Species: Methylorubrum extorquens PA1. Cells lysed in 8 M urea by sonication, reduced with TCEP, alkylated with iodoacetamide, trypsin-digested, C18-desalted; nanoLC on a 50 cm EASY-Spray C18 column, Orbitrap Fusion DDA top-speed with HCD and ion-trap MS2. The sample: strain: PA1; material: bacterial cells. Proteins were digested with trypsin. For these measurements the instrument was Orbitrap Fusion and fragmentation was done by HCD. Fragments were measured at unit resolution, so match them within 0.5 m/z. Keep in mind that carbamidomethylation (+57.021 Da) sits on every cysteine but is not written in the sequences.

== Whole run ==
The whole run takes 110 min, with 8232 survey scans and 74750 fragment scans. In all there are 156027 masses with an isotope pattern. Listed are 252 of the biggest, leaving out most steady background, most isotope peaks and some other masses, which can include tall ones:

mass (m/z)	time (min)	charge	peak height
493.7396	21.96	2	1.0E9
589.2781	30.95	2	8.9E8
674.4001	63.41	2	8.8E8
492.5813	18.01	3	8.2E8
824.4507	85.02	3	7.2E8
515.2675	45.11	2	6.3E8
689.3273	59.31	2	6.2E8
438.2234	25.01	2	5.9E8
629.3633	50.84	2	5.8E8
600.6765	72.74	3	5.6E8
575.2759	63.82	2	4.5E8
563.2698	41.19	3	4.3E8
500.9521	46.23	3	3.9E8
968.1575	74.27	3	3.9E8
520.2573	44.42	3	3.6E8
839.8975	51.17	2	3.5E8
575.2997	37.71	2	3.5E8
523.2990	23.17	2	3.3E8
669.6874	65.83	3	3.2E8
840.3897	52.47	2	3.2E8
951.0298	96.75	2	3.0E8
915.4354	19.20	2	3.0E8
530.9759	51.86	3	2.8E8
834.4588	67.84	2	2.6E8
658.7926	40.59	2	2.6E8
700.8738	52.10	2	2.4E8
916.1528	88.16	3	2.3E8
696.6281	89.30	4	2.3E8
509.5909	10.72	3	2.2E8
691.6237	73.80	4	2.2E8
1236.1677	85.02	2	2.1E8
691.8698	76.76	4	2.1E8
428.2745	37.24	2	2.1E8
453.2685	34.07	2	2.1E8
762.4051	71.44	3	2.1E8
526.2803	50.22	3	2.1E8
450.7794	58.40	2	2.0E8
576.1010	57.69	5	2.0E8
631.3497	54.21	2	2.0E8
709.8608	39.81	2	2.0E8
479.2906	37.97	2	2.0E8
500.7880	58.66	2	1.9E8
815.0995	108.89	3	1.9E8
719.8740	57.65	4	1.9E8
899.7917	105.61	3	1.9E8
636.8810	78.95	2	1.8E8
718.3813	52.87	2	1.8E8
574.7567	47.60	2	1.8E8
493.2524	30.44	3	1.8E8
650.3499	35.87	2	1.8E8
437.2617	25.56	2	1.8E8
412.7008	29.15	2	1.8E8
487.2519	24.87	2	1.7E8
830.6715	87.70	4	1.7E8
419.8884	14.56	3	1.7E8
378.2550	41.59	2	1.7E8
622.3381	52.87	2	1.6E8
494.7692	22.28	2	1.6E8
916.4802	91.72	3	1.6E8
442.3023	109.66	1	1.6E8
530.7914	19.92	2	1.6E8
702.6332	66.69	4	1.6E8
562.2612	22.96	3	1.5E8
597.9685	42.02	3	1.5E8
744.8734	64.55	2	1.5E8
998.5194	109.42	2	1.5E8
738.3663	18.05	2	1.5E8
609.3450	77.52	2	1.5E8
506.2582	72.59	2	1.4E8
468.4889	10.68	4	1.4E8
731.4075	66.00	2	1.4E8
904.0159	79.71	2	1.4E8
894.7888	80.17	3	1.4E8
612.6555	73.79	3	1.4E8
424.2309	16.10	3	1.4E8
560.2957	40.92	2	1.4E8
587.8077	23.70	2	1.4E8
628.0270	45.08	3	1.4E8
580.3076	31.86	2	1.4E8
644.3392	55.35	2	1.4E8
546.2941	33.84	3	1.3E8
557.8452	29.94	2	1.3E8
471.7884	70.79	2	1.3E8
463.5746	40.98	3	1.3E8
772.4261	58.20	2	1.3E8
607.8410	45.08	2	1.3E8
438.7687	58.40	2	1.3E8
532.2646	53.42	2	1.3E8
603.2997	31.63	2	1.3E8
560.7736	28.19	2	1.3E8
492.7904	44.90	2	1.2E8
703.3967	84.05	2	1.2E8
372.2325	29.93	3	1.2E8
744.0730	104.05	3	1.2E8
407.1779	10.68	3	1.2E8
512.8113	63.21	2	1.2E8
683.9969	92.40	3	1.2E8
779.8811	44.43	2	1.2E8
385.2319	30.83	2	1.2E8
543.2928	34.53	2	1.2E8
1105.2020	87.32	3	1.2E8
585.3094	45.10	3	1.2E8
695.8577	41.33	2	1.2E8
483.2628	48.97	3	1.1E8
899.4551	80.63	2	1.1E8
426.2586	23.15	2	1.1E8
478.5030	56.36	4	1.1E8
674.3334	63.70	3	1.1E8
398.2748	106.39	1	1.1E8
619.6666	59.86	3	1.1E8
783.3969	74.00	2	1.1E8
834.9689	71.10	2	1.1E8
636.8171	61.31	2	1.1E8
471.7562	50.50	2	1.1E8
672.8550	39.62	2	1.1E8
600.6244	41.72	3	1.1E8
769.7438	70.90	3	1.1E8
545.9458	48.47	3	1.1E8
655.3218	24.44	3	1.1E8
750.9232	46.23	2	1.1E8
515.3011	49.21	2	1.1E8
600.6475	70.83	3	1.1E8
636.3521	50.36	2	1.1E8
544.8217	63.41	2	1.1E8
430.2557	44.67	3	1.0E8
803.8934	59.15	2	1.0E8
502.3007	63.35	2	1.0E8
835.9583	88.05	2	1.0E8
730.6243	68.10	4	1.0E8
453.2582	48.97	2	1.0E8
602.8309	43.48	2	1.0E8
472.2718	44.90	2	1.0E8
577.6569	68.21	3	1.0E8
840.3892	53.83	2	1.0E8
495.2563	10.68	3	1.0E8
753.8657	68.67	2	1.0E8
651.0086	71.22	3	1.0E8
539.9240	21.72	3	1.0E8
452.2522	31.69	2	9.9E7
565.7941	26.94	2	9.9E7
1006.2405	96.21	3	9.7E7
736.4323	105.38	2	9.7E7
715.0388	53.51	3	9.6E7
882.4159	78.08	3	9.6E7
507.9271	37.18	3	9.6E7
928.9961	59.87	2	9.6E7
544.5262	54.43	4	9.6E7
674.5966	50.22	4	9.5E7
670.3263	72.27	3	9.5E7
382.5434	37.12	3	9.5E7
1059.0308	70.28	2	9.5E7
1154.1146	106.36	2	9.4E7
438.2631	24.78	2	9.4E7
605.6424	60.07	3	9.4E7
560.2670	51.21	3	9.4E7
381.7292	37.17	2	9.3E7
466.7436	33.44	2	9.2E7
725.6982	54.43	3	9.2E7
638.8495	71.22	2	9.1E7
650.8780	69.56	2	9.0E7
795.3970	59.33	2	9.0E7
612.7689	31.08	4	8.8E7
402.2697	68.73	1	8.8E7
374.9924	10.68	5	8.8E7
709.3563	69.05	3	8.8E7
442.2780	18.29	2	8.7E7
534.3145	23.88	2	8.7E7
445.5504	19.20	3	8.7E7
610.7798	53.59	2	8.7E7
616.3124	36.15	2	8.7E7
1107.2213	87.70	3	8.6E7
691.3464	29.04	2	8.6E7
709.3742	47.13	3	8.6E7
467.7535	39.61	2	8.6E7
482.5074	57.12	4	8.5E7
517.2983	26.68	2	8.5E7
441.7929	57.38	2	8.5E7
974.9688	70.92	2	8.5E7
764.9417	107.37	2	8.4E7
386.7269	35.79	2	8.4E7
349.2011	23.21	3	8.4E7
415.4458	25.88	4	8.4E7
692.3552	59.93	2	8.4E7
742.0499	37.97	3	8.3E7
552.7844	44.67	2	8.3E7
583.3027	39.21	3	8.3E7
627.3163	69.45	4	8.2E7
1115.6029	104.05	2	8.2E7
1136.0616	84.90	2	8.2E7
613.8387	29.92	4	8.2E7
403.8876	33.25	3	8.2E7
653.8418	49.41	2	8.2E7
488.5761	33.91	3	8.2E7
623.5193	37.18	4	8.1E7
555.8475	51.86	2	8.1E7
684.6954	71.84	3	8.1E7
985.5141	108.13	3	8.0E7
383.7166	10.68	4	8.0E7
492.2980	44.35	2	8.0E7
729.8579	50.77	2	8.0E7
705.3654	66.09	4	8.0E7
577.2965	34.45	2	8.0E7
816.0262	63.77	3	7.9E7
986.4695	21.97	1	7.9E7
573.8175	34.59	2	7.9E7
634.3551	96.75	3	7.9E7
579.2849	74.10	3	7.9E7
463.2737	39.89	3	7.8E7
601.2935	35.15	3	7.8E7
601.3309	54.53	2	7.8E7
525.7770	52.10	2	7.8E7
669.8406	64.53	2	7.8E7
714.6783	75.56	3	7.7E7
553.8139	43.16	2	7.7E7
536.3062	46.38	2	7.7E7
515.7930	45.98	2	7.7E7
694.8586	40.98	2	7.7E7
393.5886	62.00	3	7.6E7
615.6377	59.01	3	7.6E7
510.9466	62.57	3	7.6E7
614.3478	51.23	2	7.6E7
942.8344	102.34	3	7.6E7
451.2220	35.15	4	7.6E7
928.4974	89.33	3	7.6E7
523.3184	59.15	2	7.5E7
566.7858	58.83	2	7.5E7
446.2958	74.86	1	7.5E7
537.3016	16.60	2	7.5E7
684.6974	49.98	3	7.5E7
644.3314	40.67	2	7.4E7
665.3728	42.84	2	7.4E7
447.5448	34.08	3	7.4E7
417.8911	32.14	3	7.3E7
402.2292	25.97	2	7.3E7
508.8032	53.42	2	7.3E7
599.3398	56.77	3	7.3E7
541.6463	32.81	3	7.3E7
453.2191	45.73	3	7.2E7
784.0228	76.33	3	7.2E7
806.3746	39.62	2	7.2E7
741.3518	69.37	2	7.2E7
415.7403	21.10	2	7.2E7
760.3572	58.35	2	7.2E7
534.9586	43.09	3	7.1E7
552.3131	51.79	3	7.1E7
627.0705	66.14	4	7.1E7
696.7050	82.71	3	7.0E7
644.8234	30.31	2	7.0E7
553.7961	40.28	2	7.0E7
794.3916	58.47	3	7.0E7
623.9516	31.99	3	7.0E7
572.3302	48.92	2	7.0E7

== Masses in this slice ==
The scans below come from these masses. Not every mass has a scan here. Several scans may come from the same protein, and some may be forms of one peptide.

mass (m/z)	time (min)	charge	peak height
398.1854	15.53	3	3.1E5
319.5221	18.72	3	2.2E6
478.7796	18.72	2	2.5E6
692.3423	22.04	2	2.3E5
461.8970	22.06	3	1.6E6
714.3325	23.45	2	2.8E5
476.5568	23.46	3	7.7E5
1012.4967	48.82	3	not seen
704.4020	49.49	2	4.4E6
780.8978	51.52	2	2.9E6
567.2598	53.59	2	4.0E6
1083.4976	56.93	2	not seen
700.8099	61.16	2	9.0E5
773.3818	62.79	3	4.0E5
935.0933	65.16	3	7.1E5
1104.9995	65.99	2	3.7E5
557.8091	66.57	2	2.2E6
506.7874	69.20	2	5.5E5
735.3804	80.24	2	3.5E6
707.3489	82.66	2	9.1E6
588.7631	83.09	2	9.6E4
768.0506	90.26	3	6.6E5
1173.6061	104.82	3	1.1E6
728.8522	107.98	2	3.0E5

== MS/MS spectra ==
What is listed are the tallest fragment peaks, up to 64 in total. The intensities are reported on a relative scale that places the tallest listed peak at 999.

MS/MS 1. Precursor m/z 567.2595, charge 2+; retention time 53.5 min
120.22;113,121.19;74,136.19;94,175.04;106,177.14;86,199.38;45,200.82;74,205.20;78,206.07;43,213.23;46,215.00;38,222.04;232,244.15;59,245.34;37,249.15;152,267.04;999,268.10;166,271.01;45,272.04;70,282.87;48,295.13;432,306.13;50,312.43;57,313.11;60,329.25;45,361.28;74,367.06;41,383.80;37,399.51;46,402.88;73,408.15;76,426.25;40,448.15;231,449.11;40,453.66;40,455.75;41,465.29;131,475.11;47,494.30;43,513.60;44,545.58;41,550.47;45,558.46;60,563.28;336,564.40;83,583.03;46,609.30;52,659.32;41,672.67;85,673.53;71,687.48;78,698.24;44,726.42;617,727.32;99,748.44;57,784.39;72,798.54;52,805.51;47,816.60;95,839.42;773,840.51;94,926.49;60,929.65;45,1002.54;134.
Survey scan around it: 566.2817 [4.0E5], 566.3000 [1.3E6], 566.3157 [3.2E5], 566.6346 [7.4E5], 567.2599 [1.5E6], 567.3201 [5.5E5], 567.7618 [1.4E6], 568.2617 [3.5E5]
Labelled peaks: 175.04 is y1; 306.13 is y2; 448.15 is y4; 563.28 is y5; 726.42 is y6; 839.42 is y7; 1002.54 is y8; 295.13 is b2; 408.15 is b3; 267.04 is a2; 136.19 is imm(Y); 449.11 is y4 iso1; 564.40 is y5 iso1; 727.32 is y6 iso1; 840.51 is y7 iso1
Best candidate: MYIYDAAMR (99%)
Source protein: Aconitate hydratase (Mchl_2862, B7KPW5, Methylorubrum extorquens)

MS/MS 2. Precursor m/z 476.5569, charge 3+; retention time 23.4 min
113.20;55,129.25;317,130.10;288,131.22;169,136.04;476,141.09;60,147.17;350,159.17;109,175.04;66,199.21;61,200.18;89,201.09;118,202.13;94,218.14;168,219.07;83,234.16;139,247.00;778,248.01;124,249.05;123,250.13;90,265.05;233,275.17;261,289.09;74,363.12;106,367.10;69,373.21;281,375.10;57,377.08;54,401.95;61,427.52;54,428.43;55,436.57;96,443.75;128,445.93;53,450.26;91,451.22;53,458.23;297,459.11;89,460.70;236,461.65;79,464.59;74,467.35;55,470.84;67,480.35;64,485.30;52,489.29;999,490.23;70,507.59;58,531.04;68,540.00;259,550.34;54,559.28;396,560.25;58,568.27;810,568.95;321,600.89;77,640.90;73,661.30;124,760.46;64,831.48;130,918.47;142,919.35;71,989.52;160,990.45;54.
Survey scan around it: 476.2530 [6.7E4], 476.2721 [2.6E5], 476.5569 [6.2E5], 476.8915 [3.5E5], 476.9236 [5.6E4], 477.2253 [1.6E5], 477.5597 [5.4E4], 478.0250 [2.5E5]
Labelled peaks: 147.17 is y1; 218.14 is y2; 460.70 is y8++; 489.29 is y9++; 540.00 is y10++; 568.27 is y11++; 129.25 is y1-H2O; 200.18 is y2-H2O; 201.09 is y2-NH3; 458.23 is y4-NH3; 559.28 is y11-H2O++; 275.17 is b2-H2O; 265.05 is a2; 136.04 is imm(Y); 159.17 is imm(W); 459.11 is y4-NH3 iso1
Best candidate: EYGTGSSRDWAAK (99%)
Source protein: Aconitate hydratase (Mchl_2862, B7KPW5, Methylorubrum extorquens)

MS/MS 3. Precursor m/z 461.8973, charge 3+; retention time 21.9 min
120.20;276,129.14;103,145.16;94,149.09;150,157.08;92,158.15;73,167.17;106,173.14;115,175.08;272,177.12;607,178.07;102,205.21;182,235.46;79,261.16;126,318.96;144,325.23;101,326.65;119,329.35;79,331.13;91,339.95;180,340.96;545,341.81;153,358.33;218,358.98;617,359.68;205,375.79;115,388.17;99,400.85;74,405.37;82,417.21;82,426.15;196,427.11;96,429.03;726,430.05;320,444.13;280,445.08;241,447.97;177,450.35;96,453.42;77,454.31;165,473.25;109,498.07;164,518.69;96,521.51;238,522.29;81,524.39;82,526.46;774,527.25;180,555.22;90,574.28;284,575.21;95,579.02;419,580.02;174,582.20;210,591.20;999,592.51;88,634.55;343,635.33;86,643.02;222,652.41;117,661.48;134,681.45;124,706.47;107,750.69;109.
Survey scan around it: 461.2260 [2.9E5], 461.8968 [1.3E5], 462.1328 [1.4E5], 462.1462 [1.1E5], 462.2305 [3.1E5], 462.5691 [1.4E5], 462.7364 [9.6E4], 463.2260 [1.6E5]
Labelled peaks: 175.08 is y1; 331.13 is y2; 652.41 is y5; 326.65 is y5++; 447.97 is y7++; 521.51 is y8++; 579.02 is y9++; 643.02 is y10++; 429.03 is y10+++; 473.25 is b4-NH3; 120.20 is imm(F)
Best candidate: VQDFNQYGTRR (99%)
Source protein: Aconitate hydratase (Mchl_2862, B7KPW5, Methylorubrum extorquens)

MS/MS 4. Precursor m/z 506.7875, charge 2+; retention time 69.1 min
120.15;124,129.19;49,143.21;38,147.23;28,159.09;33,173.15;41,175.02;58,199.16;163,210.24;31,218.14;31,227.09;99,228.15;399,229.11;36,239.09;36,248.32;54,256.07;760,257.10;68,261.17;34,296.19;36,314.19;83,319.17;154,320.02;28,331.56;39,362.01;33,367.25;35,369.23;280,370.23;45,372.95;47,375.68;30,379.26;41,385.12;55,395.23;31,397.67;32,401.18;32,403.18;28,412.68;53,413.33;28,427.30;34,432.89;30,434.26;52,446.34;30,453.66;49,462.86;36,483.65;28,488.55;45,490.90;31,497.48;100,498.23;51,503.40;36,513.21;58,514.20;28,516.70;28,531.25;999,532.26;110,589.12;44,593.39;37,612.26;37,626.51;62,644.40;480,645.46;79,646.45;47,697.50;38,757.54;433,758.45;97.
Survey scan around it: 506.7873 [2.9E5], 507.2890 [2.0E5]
Labelled peaks: no ion series assigned
Best candidate: unidentified

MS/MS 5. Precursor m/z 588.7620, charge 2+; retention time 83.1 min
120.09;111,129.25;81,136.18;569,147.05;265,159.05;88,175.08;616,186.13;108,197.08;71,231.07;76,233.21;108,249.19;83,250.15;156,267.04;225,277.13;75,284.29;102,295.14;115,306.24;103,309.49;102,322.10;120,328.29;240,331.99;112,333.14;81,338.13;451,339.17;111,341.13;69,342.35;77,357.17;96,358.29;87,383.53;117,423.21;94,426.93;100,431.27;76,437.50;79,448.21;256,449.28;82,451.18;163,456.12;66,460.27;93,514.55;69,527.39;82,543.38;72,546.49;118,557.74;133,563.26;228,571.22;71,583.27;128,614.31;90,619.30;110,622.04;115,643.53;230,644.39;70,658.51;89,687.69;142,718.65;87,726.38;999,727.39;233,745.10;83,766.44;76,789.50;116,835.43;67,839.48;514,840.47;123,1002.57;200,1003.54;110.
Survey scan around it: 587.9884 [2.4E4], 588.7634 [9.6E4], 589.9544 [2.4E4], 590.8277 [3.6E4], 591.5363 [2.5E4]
Against scan 1, the neutral mass is about 43.00 Da heavier. Recurring here: that scan's y2, y4, y5, y6, y7 and y8. Moved by the same mass: scan 1's b2 to 338.13, b3 to 451.18.
Labelled peaks: 306.24 is y2; 448.21 is y4; 563.26 is y5; 726.38 is y6; 839.48 is y7; 1002.57 is y8; 338.13 is b2; 451.18 is b3; 614.31 is b4; 431.27 is y4-NH3; 147.05 is a1; 423.21 is a3; 175.08 is b1 or y1; 136.18 is imm(Y); 449.28 is y4 iso1; 727.39 is y6 iso1; 840.47 is y7 iso1; 1003.54 is y8 iso1
Best candidate: [+43.0058]-MYIYDAAMR (85%)
Source protein: Aconitate hydratase (Mchl_2862, B7KPW5, Methylorubrum extorquens)

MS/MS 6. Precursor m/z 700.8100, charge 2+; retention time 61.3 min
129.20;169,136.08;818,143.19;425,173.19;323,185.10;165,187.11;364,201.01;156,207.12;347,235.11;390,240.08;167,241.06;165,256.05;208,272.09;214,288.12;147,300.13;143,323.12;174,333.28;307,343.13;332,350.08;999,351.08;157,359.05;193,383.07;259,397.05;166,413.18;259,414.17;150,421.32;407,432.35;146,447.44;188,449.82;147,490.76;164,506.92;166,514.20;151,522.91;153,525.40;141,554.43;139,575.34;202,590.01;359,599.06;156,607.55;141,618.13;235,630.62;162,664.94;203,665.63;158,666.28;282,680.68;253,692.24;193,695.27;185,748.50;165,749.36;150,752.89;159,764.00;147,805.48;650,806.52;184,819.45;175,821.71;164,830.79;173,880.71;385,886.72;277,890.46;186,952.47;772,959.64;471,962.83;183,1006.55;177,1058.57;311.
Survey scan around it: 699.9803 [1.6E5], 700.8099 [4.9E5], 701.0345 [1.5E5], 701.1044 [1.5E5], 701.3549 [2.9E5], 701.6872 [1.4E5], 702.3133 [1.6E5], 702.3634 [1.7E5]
Labelled peaks: 333.28 is y2; 748.50 is y6; 805.48 is y7; 952.47 is y8; 235.11 is b2; 350.08 is b3; 129.20 is y1-H2O; 207.12 is a2; 351.08 is b3 iso1; 806.52 is y7 iso1
Best candidate: YADVFGGDENWK (99%)
Source protein: Aconitate hydratase (Mchl_2862, B7KPW5, Methylorubrum extorquens)

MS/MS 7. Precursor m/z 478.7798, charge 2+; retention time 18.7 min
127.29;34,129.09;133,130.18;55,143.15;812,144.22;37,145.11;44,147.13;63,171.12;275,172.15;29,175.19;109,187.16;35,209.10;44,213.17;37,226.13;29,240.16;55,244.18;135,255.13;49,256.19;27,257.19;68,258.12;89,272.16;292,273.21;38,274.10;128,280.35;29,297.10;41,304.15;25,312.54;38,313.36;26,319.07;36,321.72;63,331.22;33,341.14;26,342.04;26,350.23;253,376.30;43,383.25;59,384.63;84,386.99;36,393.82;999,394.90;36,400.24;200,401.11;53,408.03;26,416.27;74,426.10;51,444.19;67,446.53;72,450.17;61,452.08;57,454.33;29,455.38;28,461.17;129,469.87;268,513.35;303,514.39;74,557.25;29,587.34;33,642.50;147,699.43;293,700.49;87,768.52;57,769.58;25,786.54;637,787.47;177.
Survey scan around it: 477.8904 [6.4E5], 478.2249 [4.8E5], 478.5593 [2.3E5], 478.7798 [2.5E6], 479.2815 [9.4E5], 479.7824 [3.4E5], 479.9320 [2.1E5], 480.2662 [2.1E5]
Labelled peaks: 175.19 is y1; 272.16 is y2; 400.24 is y3; 513.35 is y4; 642.50 is y5; 699.43 is y6; 350.23 is y6++; 786.54 is y7; 393.82 is y7++; 171.12 is b2; 258.12 is b3; 444.19 is b5; 557.25 is b6; 255.13 is y2-NH3; 383.25 is y3-NH3; 768.52 is y7-H2O; 240.16 is b3-H2O; 297.10 is b4-H2O; 426.10 is b5-H2O; 143.15 is a2; 469.87 is prec-H2O++; 401.11 is y3 iso1; 514.39 is y4 iso1; 700.49 is y6 iso1; 769.58 is y7-H2O iso1; 787.47 is y7 iso1
Best candidate: GLSGELKPR (99%)
Source protein: Aconitate hydratase (Mchl_2862, B7KPW5, Methylorubrum extorquens)

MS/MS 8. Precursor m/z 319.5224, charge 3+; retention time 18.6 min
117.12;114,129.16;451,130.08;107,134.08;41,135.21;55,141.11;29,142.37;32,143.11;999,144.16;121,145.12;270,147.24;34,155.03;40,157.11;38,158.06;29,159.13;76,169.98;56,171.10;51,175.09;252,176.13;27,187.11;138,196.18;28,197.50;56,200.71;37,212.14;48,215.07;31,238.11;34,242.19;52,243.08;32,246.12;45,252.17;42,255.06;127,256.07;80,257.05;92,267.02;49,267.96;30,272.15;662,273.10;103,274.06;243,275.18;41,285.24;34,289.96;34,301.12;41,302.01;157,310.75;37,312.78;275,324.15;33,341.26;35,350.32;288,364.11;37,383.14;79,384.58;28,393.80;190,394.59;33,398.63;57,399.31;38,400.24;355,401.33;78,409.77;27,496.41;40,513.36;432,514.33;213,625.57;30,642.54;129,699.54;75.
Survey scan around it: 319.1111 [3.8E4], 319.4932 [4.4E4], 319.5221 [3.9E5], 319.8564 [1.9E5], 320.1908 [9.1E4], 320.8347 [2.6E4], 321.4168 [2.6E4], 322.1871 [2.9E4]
The same neutral mass as scan 7, at another charge and at about the same time. The peaks in common include scan 7's y1, y2, y3, y4, y6++ and y7++.
Labelled peaks: 175.09 is y1; 272.15 is y2; 400.24 is y3; 513.36 is y4; 350.32 is y6++; 393.80 is y7++; 157.11 is y1-H2O; 255.06 is y2-NH3; 312.78 is y5-H2O++; 143.11 is a2; 257.05 is y4++ or y7-H2O+++; 401.33 is y3 iso1
Best candidate: GLSGELKPR (99%)
Source protein: Aconitate hydratase (Mchl_2862, B7KPW5, Methylorubrum extorquens)

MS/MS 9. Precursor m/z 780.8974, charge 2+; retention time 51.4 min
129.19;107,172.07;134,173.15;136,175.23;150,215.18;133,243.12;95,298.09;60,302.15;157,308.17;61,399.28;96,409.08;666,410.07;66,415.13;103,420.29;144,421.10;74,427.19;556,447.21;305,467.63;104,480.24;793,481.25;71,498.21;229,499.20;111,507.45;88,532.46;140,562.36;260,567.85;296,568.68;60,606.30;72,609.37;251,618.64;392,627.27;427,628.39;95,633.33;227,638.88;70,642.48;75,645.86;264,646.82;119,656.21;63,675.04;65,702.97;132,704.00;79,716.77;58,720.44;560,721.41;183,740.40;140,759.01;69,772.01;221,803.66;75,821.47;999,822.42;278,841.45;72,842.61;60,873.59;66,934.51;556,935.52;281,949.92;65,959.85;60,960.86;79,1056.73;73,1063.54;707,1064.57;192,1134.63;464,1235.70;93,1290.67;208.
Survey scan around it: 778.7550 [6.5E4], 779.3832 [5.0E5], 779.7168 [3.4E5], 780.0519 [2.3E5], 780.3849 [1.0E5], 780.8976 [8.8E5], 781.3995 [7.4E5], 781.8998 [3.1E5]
Labelled peaks: 175.23 is y1; 447.21 is y4; 562.36 is y5; 633.33 is y6; 720.44 is y7; 821.47 is y8; 934.51 is y9; 1063.54 is y10; 532.46 is y10++; 1134.63 is y11; 567.85 is y11++; 1235.70 is y12; 618.64 is y12++; 675.04 is y13++; 427.19 is b4; 498.21 is b5; 627.27 is b6; 740.40 is b7; 841.45 is b8; 308.17 is b3-H2O; 480.24 is b5-H2O; 298.09 is a3; 399.28 is a4; 609.37 is b6-H2O or y12-H2O++; 772.01 is prec-H2O++; 628.39 is b6 iso1; 721.41 is y7 iso1; 822.42 is y8 iso1; 935.52 is y9 iso1; 1064.57 is y10 iso1
Best candidate: [-17.0265]-QTLTAEITSADGSKR (99%)
Source protein: Aconitate hydratase (Mchl_2862, B7KPW5, Methylorubrum extorquens)

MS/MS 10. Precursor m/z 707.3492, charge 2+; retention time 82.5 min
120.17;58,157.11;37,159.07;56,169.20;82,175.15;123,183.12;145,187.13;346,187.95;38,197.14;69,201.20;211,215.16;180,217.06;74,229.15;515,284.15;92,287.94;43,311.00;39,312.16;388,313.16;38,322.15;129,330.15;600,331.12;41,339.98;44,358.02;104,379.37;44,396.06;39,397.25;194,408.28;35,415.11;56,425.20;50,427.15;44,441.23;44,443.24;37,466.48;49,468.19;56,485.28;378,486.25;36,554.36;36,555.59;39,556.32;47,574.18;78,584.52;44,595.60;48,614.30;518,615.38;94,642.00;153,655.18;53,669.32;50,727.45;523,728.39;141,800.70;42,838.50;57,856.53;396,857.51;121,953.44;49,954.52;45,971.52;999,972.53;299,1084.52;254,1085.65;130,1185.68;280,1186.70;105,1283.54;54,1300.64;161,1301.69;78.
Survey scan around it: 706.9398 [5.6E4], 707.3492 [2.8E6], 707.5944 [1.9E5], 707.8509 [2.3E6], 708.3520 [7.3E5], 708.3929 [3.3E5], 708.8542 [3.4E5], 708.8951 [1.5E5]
Labelled peaks: 175.15 is y1; 322.15 is y2; 485.28 is y3; 614.30 is y4; 727.45 is y5; 856.53 is y6; 971.52 is y7; 1084.52 is y8; 1185.68 is y9; 1300.64 is y10; 229.15 is b2; 330.15 is b3; 443.24 is b4; 157.11 is y1-H2O; 468.19 is y3-NH3; 838.50 is y6-H2O; 953.44 is y7-H2O; 1283.54 is y10-NH3; 642.00 is y10-H2O++; 312.16 is b3-H2O; 425.20 is b4-H2O; 669.32 is b6-H2O; 201.20 is a2; 120.17 is imm(F); 615.38 is y4 iso1; 728.39 is y5 iso1; 857.51 is y6 iso1; 972.53 is y7 iso1; 1085.65 is y8 iso1; 1186.70 is y9 iso1; 1301.69 is y10 iso1
Best candidate: IDTLDELEYFR (99%)
Source protein: Aconitate hydratase (Mchl_2862, B7KPW5, Methylorubrum extorquens)

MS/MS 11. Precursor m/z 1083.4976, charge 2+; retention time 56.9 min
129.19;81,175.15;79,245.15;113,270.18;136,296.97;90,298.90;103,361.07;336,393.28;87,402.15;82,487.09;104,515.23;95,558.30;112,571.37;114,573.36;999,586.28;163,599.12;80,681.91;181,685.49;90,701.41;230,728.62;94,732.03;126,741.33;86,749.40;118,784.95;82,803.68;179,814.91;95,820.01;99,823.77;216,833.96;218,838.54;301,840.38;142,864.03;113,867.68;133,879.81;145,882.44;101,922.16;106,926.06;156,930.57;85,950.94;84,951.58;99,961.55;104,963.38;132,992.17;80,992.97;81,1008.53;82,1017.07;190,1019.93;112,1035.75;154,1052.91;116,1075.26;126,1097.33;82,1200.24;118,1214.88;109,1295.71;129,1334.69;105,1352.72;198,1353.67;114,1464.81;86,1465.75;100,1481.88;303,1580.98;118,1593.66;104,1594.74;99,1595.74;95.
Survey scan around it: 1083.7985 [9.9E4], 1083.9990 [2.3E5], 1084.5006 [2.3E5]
Labelled peaks: 175.15 is y1; 361.07 is y3; 573.36 is y5; 701.41 is y6; 838.54 is y7; 951.58 is y8; 1295.71 is y11; 1352.72 is y12; 1481.88 is y13; 1580.98 is y14; 926.06 is y17++; 961.55 is y18++; 245.15 is b2; 487.09 is b5; 586.28 is b6; 685.49 is b7; 1465.75 is b14; 1593.66 is b15; 1334.69 is y12-H2O; 1464.81 is y13-NH3; 558.30 is a6; 1353.67 is y12 iso1; 1594.74 is b15 iso1
Best candidate: DEAGNVVEGGWTLHQPDGER (99%)
Source protein: Aconitate hydratase (Mchl_2862, B7KPW5, Methylorubrum extorquens)

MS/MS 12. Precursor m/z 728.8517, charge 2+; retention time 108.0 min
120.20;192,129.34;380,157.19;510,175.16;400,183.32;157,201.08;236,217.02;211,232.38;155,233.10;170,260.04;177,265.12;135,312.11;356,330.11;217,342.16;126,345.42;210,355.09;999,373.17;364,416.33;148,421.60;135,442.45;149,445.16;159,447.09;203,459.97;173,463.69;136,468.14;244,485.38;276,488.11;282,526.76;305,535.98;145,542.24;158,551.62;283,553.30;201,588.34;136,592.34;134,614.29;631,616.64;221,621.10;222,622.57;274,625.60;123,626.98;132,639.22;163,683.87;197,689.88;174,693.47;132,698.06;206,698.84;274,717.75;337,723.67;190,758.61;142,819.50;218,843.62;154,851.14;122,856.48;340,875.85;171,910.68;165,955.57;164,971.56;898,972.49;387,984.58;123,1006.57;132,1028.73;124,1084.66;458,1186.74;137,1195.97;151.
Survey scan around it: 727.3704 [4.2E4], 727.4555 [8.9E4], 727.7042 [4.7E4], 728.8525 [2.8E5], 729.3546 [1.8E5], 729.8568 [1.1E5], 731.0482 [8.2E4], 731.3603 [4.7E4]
Relative to scan 10, this peptide measures about 43.01 Da heavier. Recurring here: that scan's y1, y3, y4, y6, y7 and y8. Moved by the same mass: scan 10's b3 to 373.17.
Labelled peaks: 175.16 is y1; 485.38 is y3; 614.29 is y4; 856.48 is y6; 971.56 is y7; 1084.66 is y8; 157.19 is b1; 373.17 is b3; 129.34 is a1; 120.20 is imm(F)
Best candidate: [+43.0058]-IDTLDELEYFR (90%)
Source protein: Aconitate hydratase (Mchl_2862, B7KPW5, Methylorubrum extorquens)

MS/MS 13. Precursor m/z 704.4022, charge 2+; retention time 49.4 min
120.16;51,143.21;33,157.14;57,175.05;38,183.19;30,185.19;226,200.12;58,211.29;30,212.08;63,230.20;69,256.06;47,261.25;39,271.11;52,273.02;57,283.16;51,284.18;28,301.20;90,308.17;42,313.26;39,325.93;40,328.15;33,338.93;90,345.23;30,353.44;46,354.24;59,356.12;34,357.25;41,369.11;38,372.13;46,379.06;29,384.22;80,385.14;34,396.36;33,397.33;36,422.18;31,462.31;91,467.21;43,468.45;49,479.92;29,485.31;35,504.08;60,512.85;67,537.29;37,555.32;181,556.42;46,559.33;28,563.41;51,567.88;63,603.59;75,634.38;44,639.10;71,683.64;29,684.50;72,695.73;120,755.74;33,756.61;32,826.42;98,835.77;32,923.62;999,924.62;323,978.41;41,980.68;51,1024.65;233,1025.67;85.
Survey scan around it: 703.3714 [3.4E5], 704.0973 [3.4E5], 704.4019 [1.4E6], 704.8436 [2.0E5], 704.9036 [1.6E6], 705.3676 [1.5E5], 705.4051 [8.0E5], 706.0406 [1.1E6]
Labelled peaks: 345.23 is y3; 555.32 is y5; 684.50 is y6; 826.42 is y8; 923.62 is y9; 462.31 is y9++; 1024.65 is y10; 512.85 is y10++; 185.19 is b2; 384.22 is b4; 485.31 is b5; 695.73 is prec-H2O++; 556.42 is y5 iso1; 924.62 is y9 iso1; 1025.67 is y10 iso1
Best candidate: IAAQTPAAEPIGLR (99%)
Source protein: Uncharacterized protein (KEC54_18175, A0AAX3WAZ2, Methylorubrum extorquens)

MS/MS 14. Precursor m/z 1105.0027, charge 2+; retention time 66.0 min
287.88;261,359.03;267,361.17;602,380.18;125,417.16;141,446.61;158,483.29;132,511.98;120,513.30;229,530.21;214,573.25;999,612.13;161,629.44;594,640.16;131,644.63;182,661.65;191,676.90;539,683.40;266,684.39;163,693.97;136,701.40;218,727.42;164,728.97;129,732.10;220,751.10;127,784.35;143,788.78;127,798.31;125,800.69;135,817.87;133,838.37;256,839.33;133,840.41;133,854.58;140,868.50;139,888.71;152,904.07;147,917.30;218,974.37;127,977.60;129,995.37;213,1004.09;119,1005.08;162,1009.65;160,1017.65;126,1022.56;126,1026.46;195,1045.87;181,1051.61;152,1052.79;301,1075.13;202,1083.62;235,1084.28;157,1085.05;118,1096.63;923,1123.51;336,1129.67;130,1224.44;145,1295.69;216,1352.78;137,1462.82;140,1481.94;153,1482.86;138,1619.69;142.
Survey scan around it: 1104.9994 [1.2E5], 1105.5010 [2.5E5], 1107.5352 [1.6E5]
Relative to scan 11, this peptide measures about 43.01 Da heavier. The peaks in common include that scan's y3, y5, y6, y7, y11 and y12. Moved by the same mass: that scan's b2 to 287.88, b5 to 530.21, b6 to 629.44.
Labelled peaks: 361.17 is y3; 573.25 is y5; 701.40 is y6; 838.37 is y7; 1052.79 is y9; 1295.69 is y11; 1352.78 is y12; 676.90 is y12++; 287.88 is b2; 359.03 is b3; 530.21 is b5; 629.44 is b6; 683.40 is y6-H2O; 513.30 is b5-NH3; 612.13 is b6-NH3; 1619.69 is b15-NH3
Best candidate: [+43.0058]-DEAGNVVEGGWTLHQPDGER (70%)
Source protein: Aconitate hydratase (Mchl_2862, B7KPW5, Methylorubrum extorquens), if the peptide is right

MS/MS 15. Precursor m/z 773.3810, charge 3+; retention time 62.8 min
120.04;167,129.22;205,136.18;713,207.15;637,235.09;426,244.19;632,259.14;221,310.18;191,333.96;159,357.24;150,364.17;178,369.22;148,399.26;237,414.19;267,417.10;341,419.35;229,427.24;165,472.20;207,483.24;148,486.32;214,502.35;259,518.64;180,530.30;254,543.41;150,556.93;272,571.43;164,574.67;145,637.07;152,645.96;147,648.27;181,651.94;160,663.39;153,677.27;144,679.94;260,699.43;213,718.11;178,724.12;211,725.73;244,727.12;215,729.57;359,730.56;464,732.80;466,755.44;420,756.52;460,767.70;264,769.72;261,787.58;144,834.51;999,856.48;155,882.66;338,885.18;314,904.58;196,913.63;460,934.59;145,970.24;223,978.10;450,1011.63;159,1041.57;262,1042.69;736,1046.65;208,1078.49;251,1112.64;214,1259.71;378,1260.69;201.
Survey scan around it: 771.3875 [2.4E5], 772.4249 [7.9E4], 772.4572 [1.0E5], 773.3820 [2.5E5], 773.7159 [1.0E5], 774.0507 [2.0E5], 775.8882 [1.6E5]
Labelled peaks: 856.48 is y8; 1041.57 is y10; 1112.64 is y11; 1259.71 is y12; 679.94 is y13++; 729.57 is y14++; 834.51 is y16++; 885.18 is y17++; 913.63 is y18++; 978.10 is y19++; 1042.69 is y20++; 1078.49 is y21++; 235.09 is b2; 364.17 is b3; 787.58 is b15-H2O++; 207.15 is a2; 556.93 is y11++ or y16+++; 767.70 is prec-H2O+++; 120.04 is imm(F); 136.18 is imm(Y); 1260.69 is y12 iso1
Best candidate: YAEEGTPLVVFAGKEYGTGSSR (99%)
Source protein: Aconitate hydratase (Mchl_2862, B7KPW5, Methylorubrum extorquens)

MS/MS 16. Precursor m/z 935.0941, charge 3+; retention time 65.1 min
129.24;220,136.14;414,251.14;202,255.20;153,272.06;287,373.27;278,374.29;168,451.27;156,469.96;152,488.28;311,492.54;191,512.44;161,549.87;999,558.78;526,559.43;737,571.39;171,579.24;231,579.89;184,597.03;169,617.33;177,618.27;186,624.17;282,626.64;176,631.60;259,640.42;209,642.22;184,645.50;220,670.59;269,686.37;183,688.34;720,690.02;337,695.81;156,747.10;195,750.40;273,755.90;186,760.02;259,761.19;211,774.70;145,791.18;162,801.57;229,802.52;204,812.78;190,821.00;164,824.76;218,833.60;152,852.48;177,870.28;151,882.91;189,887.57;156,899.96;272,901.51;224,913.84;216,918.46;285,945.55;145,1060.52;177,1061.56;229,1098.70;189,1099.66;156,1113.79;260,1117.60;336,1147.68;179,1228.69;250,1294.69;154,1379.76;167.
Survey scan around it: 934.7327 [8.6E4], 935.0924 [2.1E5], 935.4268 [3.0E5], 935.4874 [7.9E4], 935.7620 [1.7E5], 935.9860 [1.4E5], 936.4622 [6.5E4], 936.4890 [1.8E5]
Labelled peaks: 272.06 is y2; 373.27 is y3; 488.28 is y4; 559.43 is y5; 688.34 is y6; 801.57 is y7; 945.55 is y9; 1060.52 is y10; 1147.68 is y11; 1294.69 is y12; 686.37 is b7; 901.51 is b10; 451.27 is b10++; 558.78 is b12++; 640.42 is b13++; 690.02 is b14++; 255.20 is y2-NH3; 136.14 is imm(Y)
Best candidate: HAVGSYASGANTYVMFSDGSIEADTPR (99%)
Source protein: Uncharacterized protein (KEC54_18175, A0AAX3WAZ2, Methylorubrum extorquens)

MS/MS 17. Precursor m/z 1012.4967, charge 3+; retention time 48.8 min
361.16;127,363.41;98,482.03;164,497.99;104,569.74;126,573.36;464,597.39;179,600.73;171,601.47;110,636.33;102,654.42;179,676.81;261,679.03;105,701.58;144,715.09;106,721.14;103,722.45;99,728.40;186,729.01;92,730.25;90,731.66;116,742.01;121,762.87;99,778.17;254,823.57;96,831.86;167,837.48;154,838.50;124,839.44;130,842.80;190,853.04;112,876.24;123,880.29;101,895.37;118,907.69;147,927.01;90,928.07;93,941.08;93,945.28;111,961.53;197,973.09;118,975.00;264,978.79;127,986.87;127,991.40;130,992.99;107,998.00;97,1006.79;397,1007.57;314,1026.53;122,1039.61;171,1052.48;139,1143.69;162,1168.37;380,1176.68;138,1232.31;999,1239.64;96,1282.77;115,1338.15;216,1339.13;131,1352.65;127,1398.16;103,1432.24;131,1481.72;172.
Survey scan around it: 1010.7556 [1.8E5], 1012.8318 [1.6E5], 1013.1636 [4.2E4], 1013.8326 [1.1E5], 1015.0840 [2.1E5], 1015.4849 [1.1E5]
Relative to scan 11, this peptide measures about 869.49 Da heavier. Shared peaks include that scan's y3, y5, y12, y13 and y18++.
Labelled peaks: 361.16 is y3; 573.36 is y5; 1052.48 is y9; 1352.65 is y12; 1481.72 is y13; 961.53 is y18++; 728.40 is b13++; 778.17 is b14++; 842.80 is b15++; 1168.37 is b21++; 1232.31 is b22++; 1338.15 is b24++; 597.39 is b5-H2O; 1006.79 is prec-H2O+++
Best candidate: IKNQMVRDEAGNVVEGGWTLHQPDGER (90%)
Source protein: Aconitate hydratase (Mchl_2862, B7KPW5, Methylorubrum extorquens)

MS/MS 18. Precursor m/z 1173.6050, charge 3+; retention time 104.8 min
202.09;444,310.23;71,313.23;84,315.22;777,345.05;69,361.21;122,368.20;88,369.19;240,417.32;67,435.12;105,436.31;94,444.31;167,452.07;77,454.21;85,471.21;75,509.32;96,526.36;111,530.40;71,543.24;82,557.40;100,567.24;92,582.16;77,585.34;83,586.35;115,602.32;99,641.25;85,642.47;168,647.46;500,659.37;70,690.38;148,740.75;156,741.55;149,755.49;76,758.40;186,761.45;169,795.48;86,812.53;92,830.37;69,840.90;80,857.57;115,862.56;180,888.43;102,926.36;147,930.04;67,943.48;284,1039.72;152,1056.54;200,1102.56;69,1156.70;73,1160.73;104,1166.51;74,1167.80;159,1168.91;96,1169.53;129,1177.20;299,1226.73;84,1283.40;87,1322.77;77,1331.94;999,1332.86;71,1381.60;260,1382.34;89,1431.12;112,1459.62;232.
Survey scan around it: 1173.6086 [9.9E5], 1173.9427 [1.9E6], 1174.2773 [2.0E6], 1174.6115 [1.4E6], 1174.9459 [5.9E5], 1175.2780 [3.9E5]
Labelled peaks: 361.21 is y3; 690.38 is y6; 862.56 is y8; 1160.73 is y11; 1039.72 is y19++; 1177.20 is y21++; 1226.73 is y22++; 1283.40 is y23++; 1331.94 is y24++; 888.43 is y24+++; 1381.60 is y25++; 1431.12 is y26++; 1459.62 is y27++; 202.09 is b2; 315.22 is b3; 471.21 is b5; 602.32 is b6; 659.37 is b7; 758.40 is b8; 857.57 is b9; 1322.77 is y24-H2O++; 454.21 is b5-NH3; 585.34 is b6-NH3; 641.25 is b7-H2O; 1167.80 is prec-H2O+++
Best candidate: SNLVGMGVVPLVFQGEESWESLGLKGDETVTIK (90%)
Source protein: Aconitate hydratase (Mchl_2862, B7KPW5, Methylorubrum extorquens)

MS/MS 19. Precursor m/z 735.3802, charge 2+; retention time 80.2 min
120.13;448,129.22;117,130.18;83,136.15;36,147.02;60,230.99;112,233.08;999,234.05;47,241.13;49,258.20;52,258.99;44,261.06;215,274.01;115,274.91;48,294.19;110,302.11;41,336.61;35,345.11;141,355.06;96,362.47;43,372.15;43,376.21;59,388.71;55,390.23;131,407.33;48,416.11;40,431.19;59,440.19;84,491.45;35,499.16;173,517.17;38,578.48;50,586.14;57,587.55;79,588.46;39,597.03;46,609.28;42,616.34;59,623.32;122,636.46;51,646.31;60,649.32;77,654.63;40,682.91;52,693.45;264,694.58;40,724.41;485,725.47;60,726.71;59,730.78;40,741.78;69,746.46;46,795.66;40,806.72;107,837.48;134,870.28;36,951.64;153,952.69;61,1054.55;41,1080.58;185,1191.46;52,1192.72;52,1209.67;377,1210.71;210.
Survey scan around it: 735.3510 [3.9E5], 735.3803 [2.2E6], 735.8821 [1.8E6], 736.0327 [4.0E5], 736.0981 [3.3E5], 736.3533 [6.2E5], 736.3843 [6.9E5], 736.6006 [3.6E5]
Labelled peaks: 147.02 is y1; 294.19 is y2; 407.33 is y3; 623.32 is y5; 724.41 is y6; 837.48 is y7; 951.64 is y8; 1080.58 is y9; 1209.67 is y10; 261.06 is b2; 390.23 is b3; 746.46 is b6; 129.22 is y1-H2O; 372.15 is b3-H2O; 616.34 is b5-NH3; 233.08 is a2; 725.47 is y6 iso1; 952.69 is y8 iso1; 1210.71 is y10 iso1
Best candidate: FIEENITSELFK (99%)
Source protein: Aconitate hydratase (Mchl_2862, B7KPW5, Methylorubrum extorquens)

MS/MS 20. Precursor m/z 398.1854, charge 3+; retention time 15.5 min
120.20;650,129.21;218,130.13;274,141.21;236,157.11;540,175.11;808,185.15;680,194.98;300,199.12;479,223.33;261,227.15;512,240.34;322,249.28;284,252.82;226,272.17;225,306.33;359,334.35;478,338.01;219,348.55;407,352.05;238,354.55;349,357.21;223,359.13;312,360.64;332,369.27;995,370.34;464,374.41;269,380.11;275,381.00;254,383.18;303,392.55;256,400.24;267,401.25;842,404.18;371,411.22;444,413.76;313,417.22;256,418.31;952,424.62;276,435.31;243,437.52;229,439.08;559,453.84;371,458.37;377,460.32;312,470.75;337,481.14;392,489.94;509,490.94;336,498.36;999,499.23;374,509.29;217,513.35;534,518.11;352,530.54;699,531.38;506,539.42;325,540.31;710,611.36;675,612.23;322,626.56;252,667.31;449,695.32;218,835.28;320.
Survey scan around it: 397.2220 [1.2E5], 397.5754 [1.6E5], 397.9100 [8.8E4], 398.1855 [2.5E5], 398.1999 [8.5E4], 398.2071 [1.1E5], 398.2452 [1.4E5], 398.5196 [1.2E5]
Labelled peaks: 175.11 is y1; 401.25 is y3; 667.31 is y5; 334.35 is y5++; 223.33 is y5+++; 835.28 is y7; 418.31 is y7++; 157.11 is y1-H2O; 392.55 is prec-H2O+++
Best candidate: MPEPAHEPER (99%)
Source protein: Uncharacterized protein (KEC54_18175, A0AAX3WAZ2, Methylorubrum extorquens)

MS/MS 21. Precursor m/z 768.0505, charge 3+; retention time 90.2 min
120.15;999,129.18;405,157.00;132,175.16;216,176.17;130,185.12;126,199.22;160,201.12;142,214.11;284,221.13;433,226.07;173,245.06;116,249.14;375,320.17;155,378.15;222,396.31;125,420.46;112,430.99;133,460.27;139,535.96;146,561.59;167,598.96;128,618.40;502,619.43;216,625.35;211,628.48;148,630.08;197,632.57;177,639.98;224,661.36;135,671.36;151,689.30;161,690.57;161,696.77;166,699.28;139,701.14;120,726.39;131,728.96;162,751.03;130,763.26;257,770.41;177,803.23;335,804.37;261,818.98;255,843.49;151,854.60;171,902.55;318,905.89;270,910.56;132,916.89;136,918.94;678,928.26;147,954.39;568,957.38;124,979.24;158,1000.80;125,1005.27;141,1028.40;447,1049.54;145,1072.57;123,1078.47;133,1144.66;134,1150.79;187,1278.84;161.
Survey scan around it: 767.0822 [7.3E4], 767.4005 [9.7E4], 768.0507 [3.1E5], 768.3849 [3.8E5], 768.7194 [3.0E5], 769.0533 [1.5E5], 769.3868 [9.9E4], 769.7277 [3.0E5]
Labelled peaks: 175.16 is y1; 618.40 is y6; 689.30 is y7; 803.23 is y8; 902.55 is y9; 1049.54 is y10; 1150.79 is y11; 1278.84 is y12; 639.98 is y12++; 696.77 is y13++; 918.94 is y17++; 954.39 is y18++; 1078.47 is y20++; 249.14 is b2; 396.31 is b3; 701.14 is b12++; 671.36 is y7-H2O; 221.13 is a2; 120.15 is imm(F); 619.43 is y6 iso1
Best candidate: FTFASLDELKTFVNAGGEEAR (99%)
Source protein: Uncharacterized protein (KEC54_18175, A0AAX3WAZ2, Methylorubrum extorquens)

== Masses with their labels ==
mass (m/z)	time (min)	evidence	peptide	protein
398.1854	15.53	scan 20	MPEPAHEPER	Uncharacterized protein (A0AAX3WAZ2)
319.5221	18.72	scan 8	GLSGELKPR	Aconitate hydratase (B7KPW5)
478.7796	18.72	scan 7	GLSGELKPR	Aconitate hydratase (B7KPW5)
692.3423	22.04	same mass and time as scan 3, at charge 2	VQDFNQYGTRR	Aconitate hydratase (B7KPW5)
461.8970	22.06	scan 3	VQDFNQYGTRR	Aconitate hydratase (B7KPW5)
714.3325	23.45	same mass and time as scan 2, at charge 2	EYGTGSSRDWAAK	Aconitate hydratase (B7KPW5)
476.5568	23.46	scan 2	EYGTGSSRDWAAK	Aconitate hydratase (B7KPW5)
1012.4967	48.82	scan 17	IKNQMVRDEAGNVVEGGWTLHQPDGER	Aconitate hydratase (B7KPW5)
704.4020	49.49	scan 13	IAAQTPAAEPIGLR	Uncharacterized protein (A0AAX3WAZ2)
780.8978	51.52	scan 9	[-17.0265]-QTLTAEITSADGSKR	Aconitate hydratase (B7KPW5)
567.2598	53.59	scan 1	MYIYDAAMR	Aconitate hydratase (B7KPW5)
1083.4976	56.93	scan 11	DEAGNVVEGGWTLHQPDGER	Aconitate hydratase (B7KPW5)
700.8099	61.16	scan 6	YADVFGGDENWK	Aconitate hydratase (B7KPW5)
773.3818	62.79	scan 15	YAEEGTPLVVFAGKEYGTGSSR	Aconitate hydratase (B7KPW5)
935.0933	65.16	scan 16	HAVGSYASGANTYVMFSDGSIEADTPR	Uncharacterized protein (A0AAX3WAZ2)
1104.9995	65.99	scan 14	[+43.0058]-DEAGNVVEGGWTLHQPDGER (uncertain)	Aconitate hydratase (B7KPW5), if the peptide is right
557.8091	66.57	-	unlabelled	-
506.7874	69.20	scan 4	unlabelled	-
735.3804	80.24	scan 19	FIEENITSELFK	Aconitate hydratase (B7KPW5)
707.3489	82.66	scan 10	IDTLDELEYFR	Aconitate hydratase (B7KPW5)
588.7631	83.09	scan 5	[+43.0058]-MYIYDAAMR	Aconitate hydratase (B7KPW5)
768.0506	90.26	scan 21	FTFASLDELKTFVNAGGEEAR	Uncharacterized protein (A0AAX3WAZ2)
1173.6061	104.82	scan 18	SNLVGMGVVPLVFQGEESWESLGLKGDETVTIK	Aconitate hydratase (B7KPW5)
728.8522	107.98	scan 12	[+43.0058]-IDTLDELEYFR	Aconitate hydratase (B7KPW5)

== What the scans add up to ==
- Scans 1, 2, 3, 5, 6, 7, 8, 9, 10, 11, 12, 15, 17, 18 and 19: 12 peptides of Aconitate hydratase (Mchl_2862, B7KPW5, Methylorubrum extorquens). These scans cover residues 598-609, 612-623, 702-712, 728-790, 811-867 and 875-885 of its 899 residues. Scan 14 may belong here too.
- Scans 13, 16, 20 and 21: 4 peptides of Uncharacterized protein (KEC54_18175, A0AAX3WAZ2, Methylorubrum extorquens). These scans cover residues 182-191, 214-227, 276-302 and 305-325 of its 328 residues.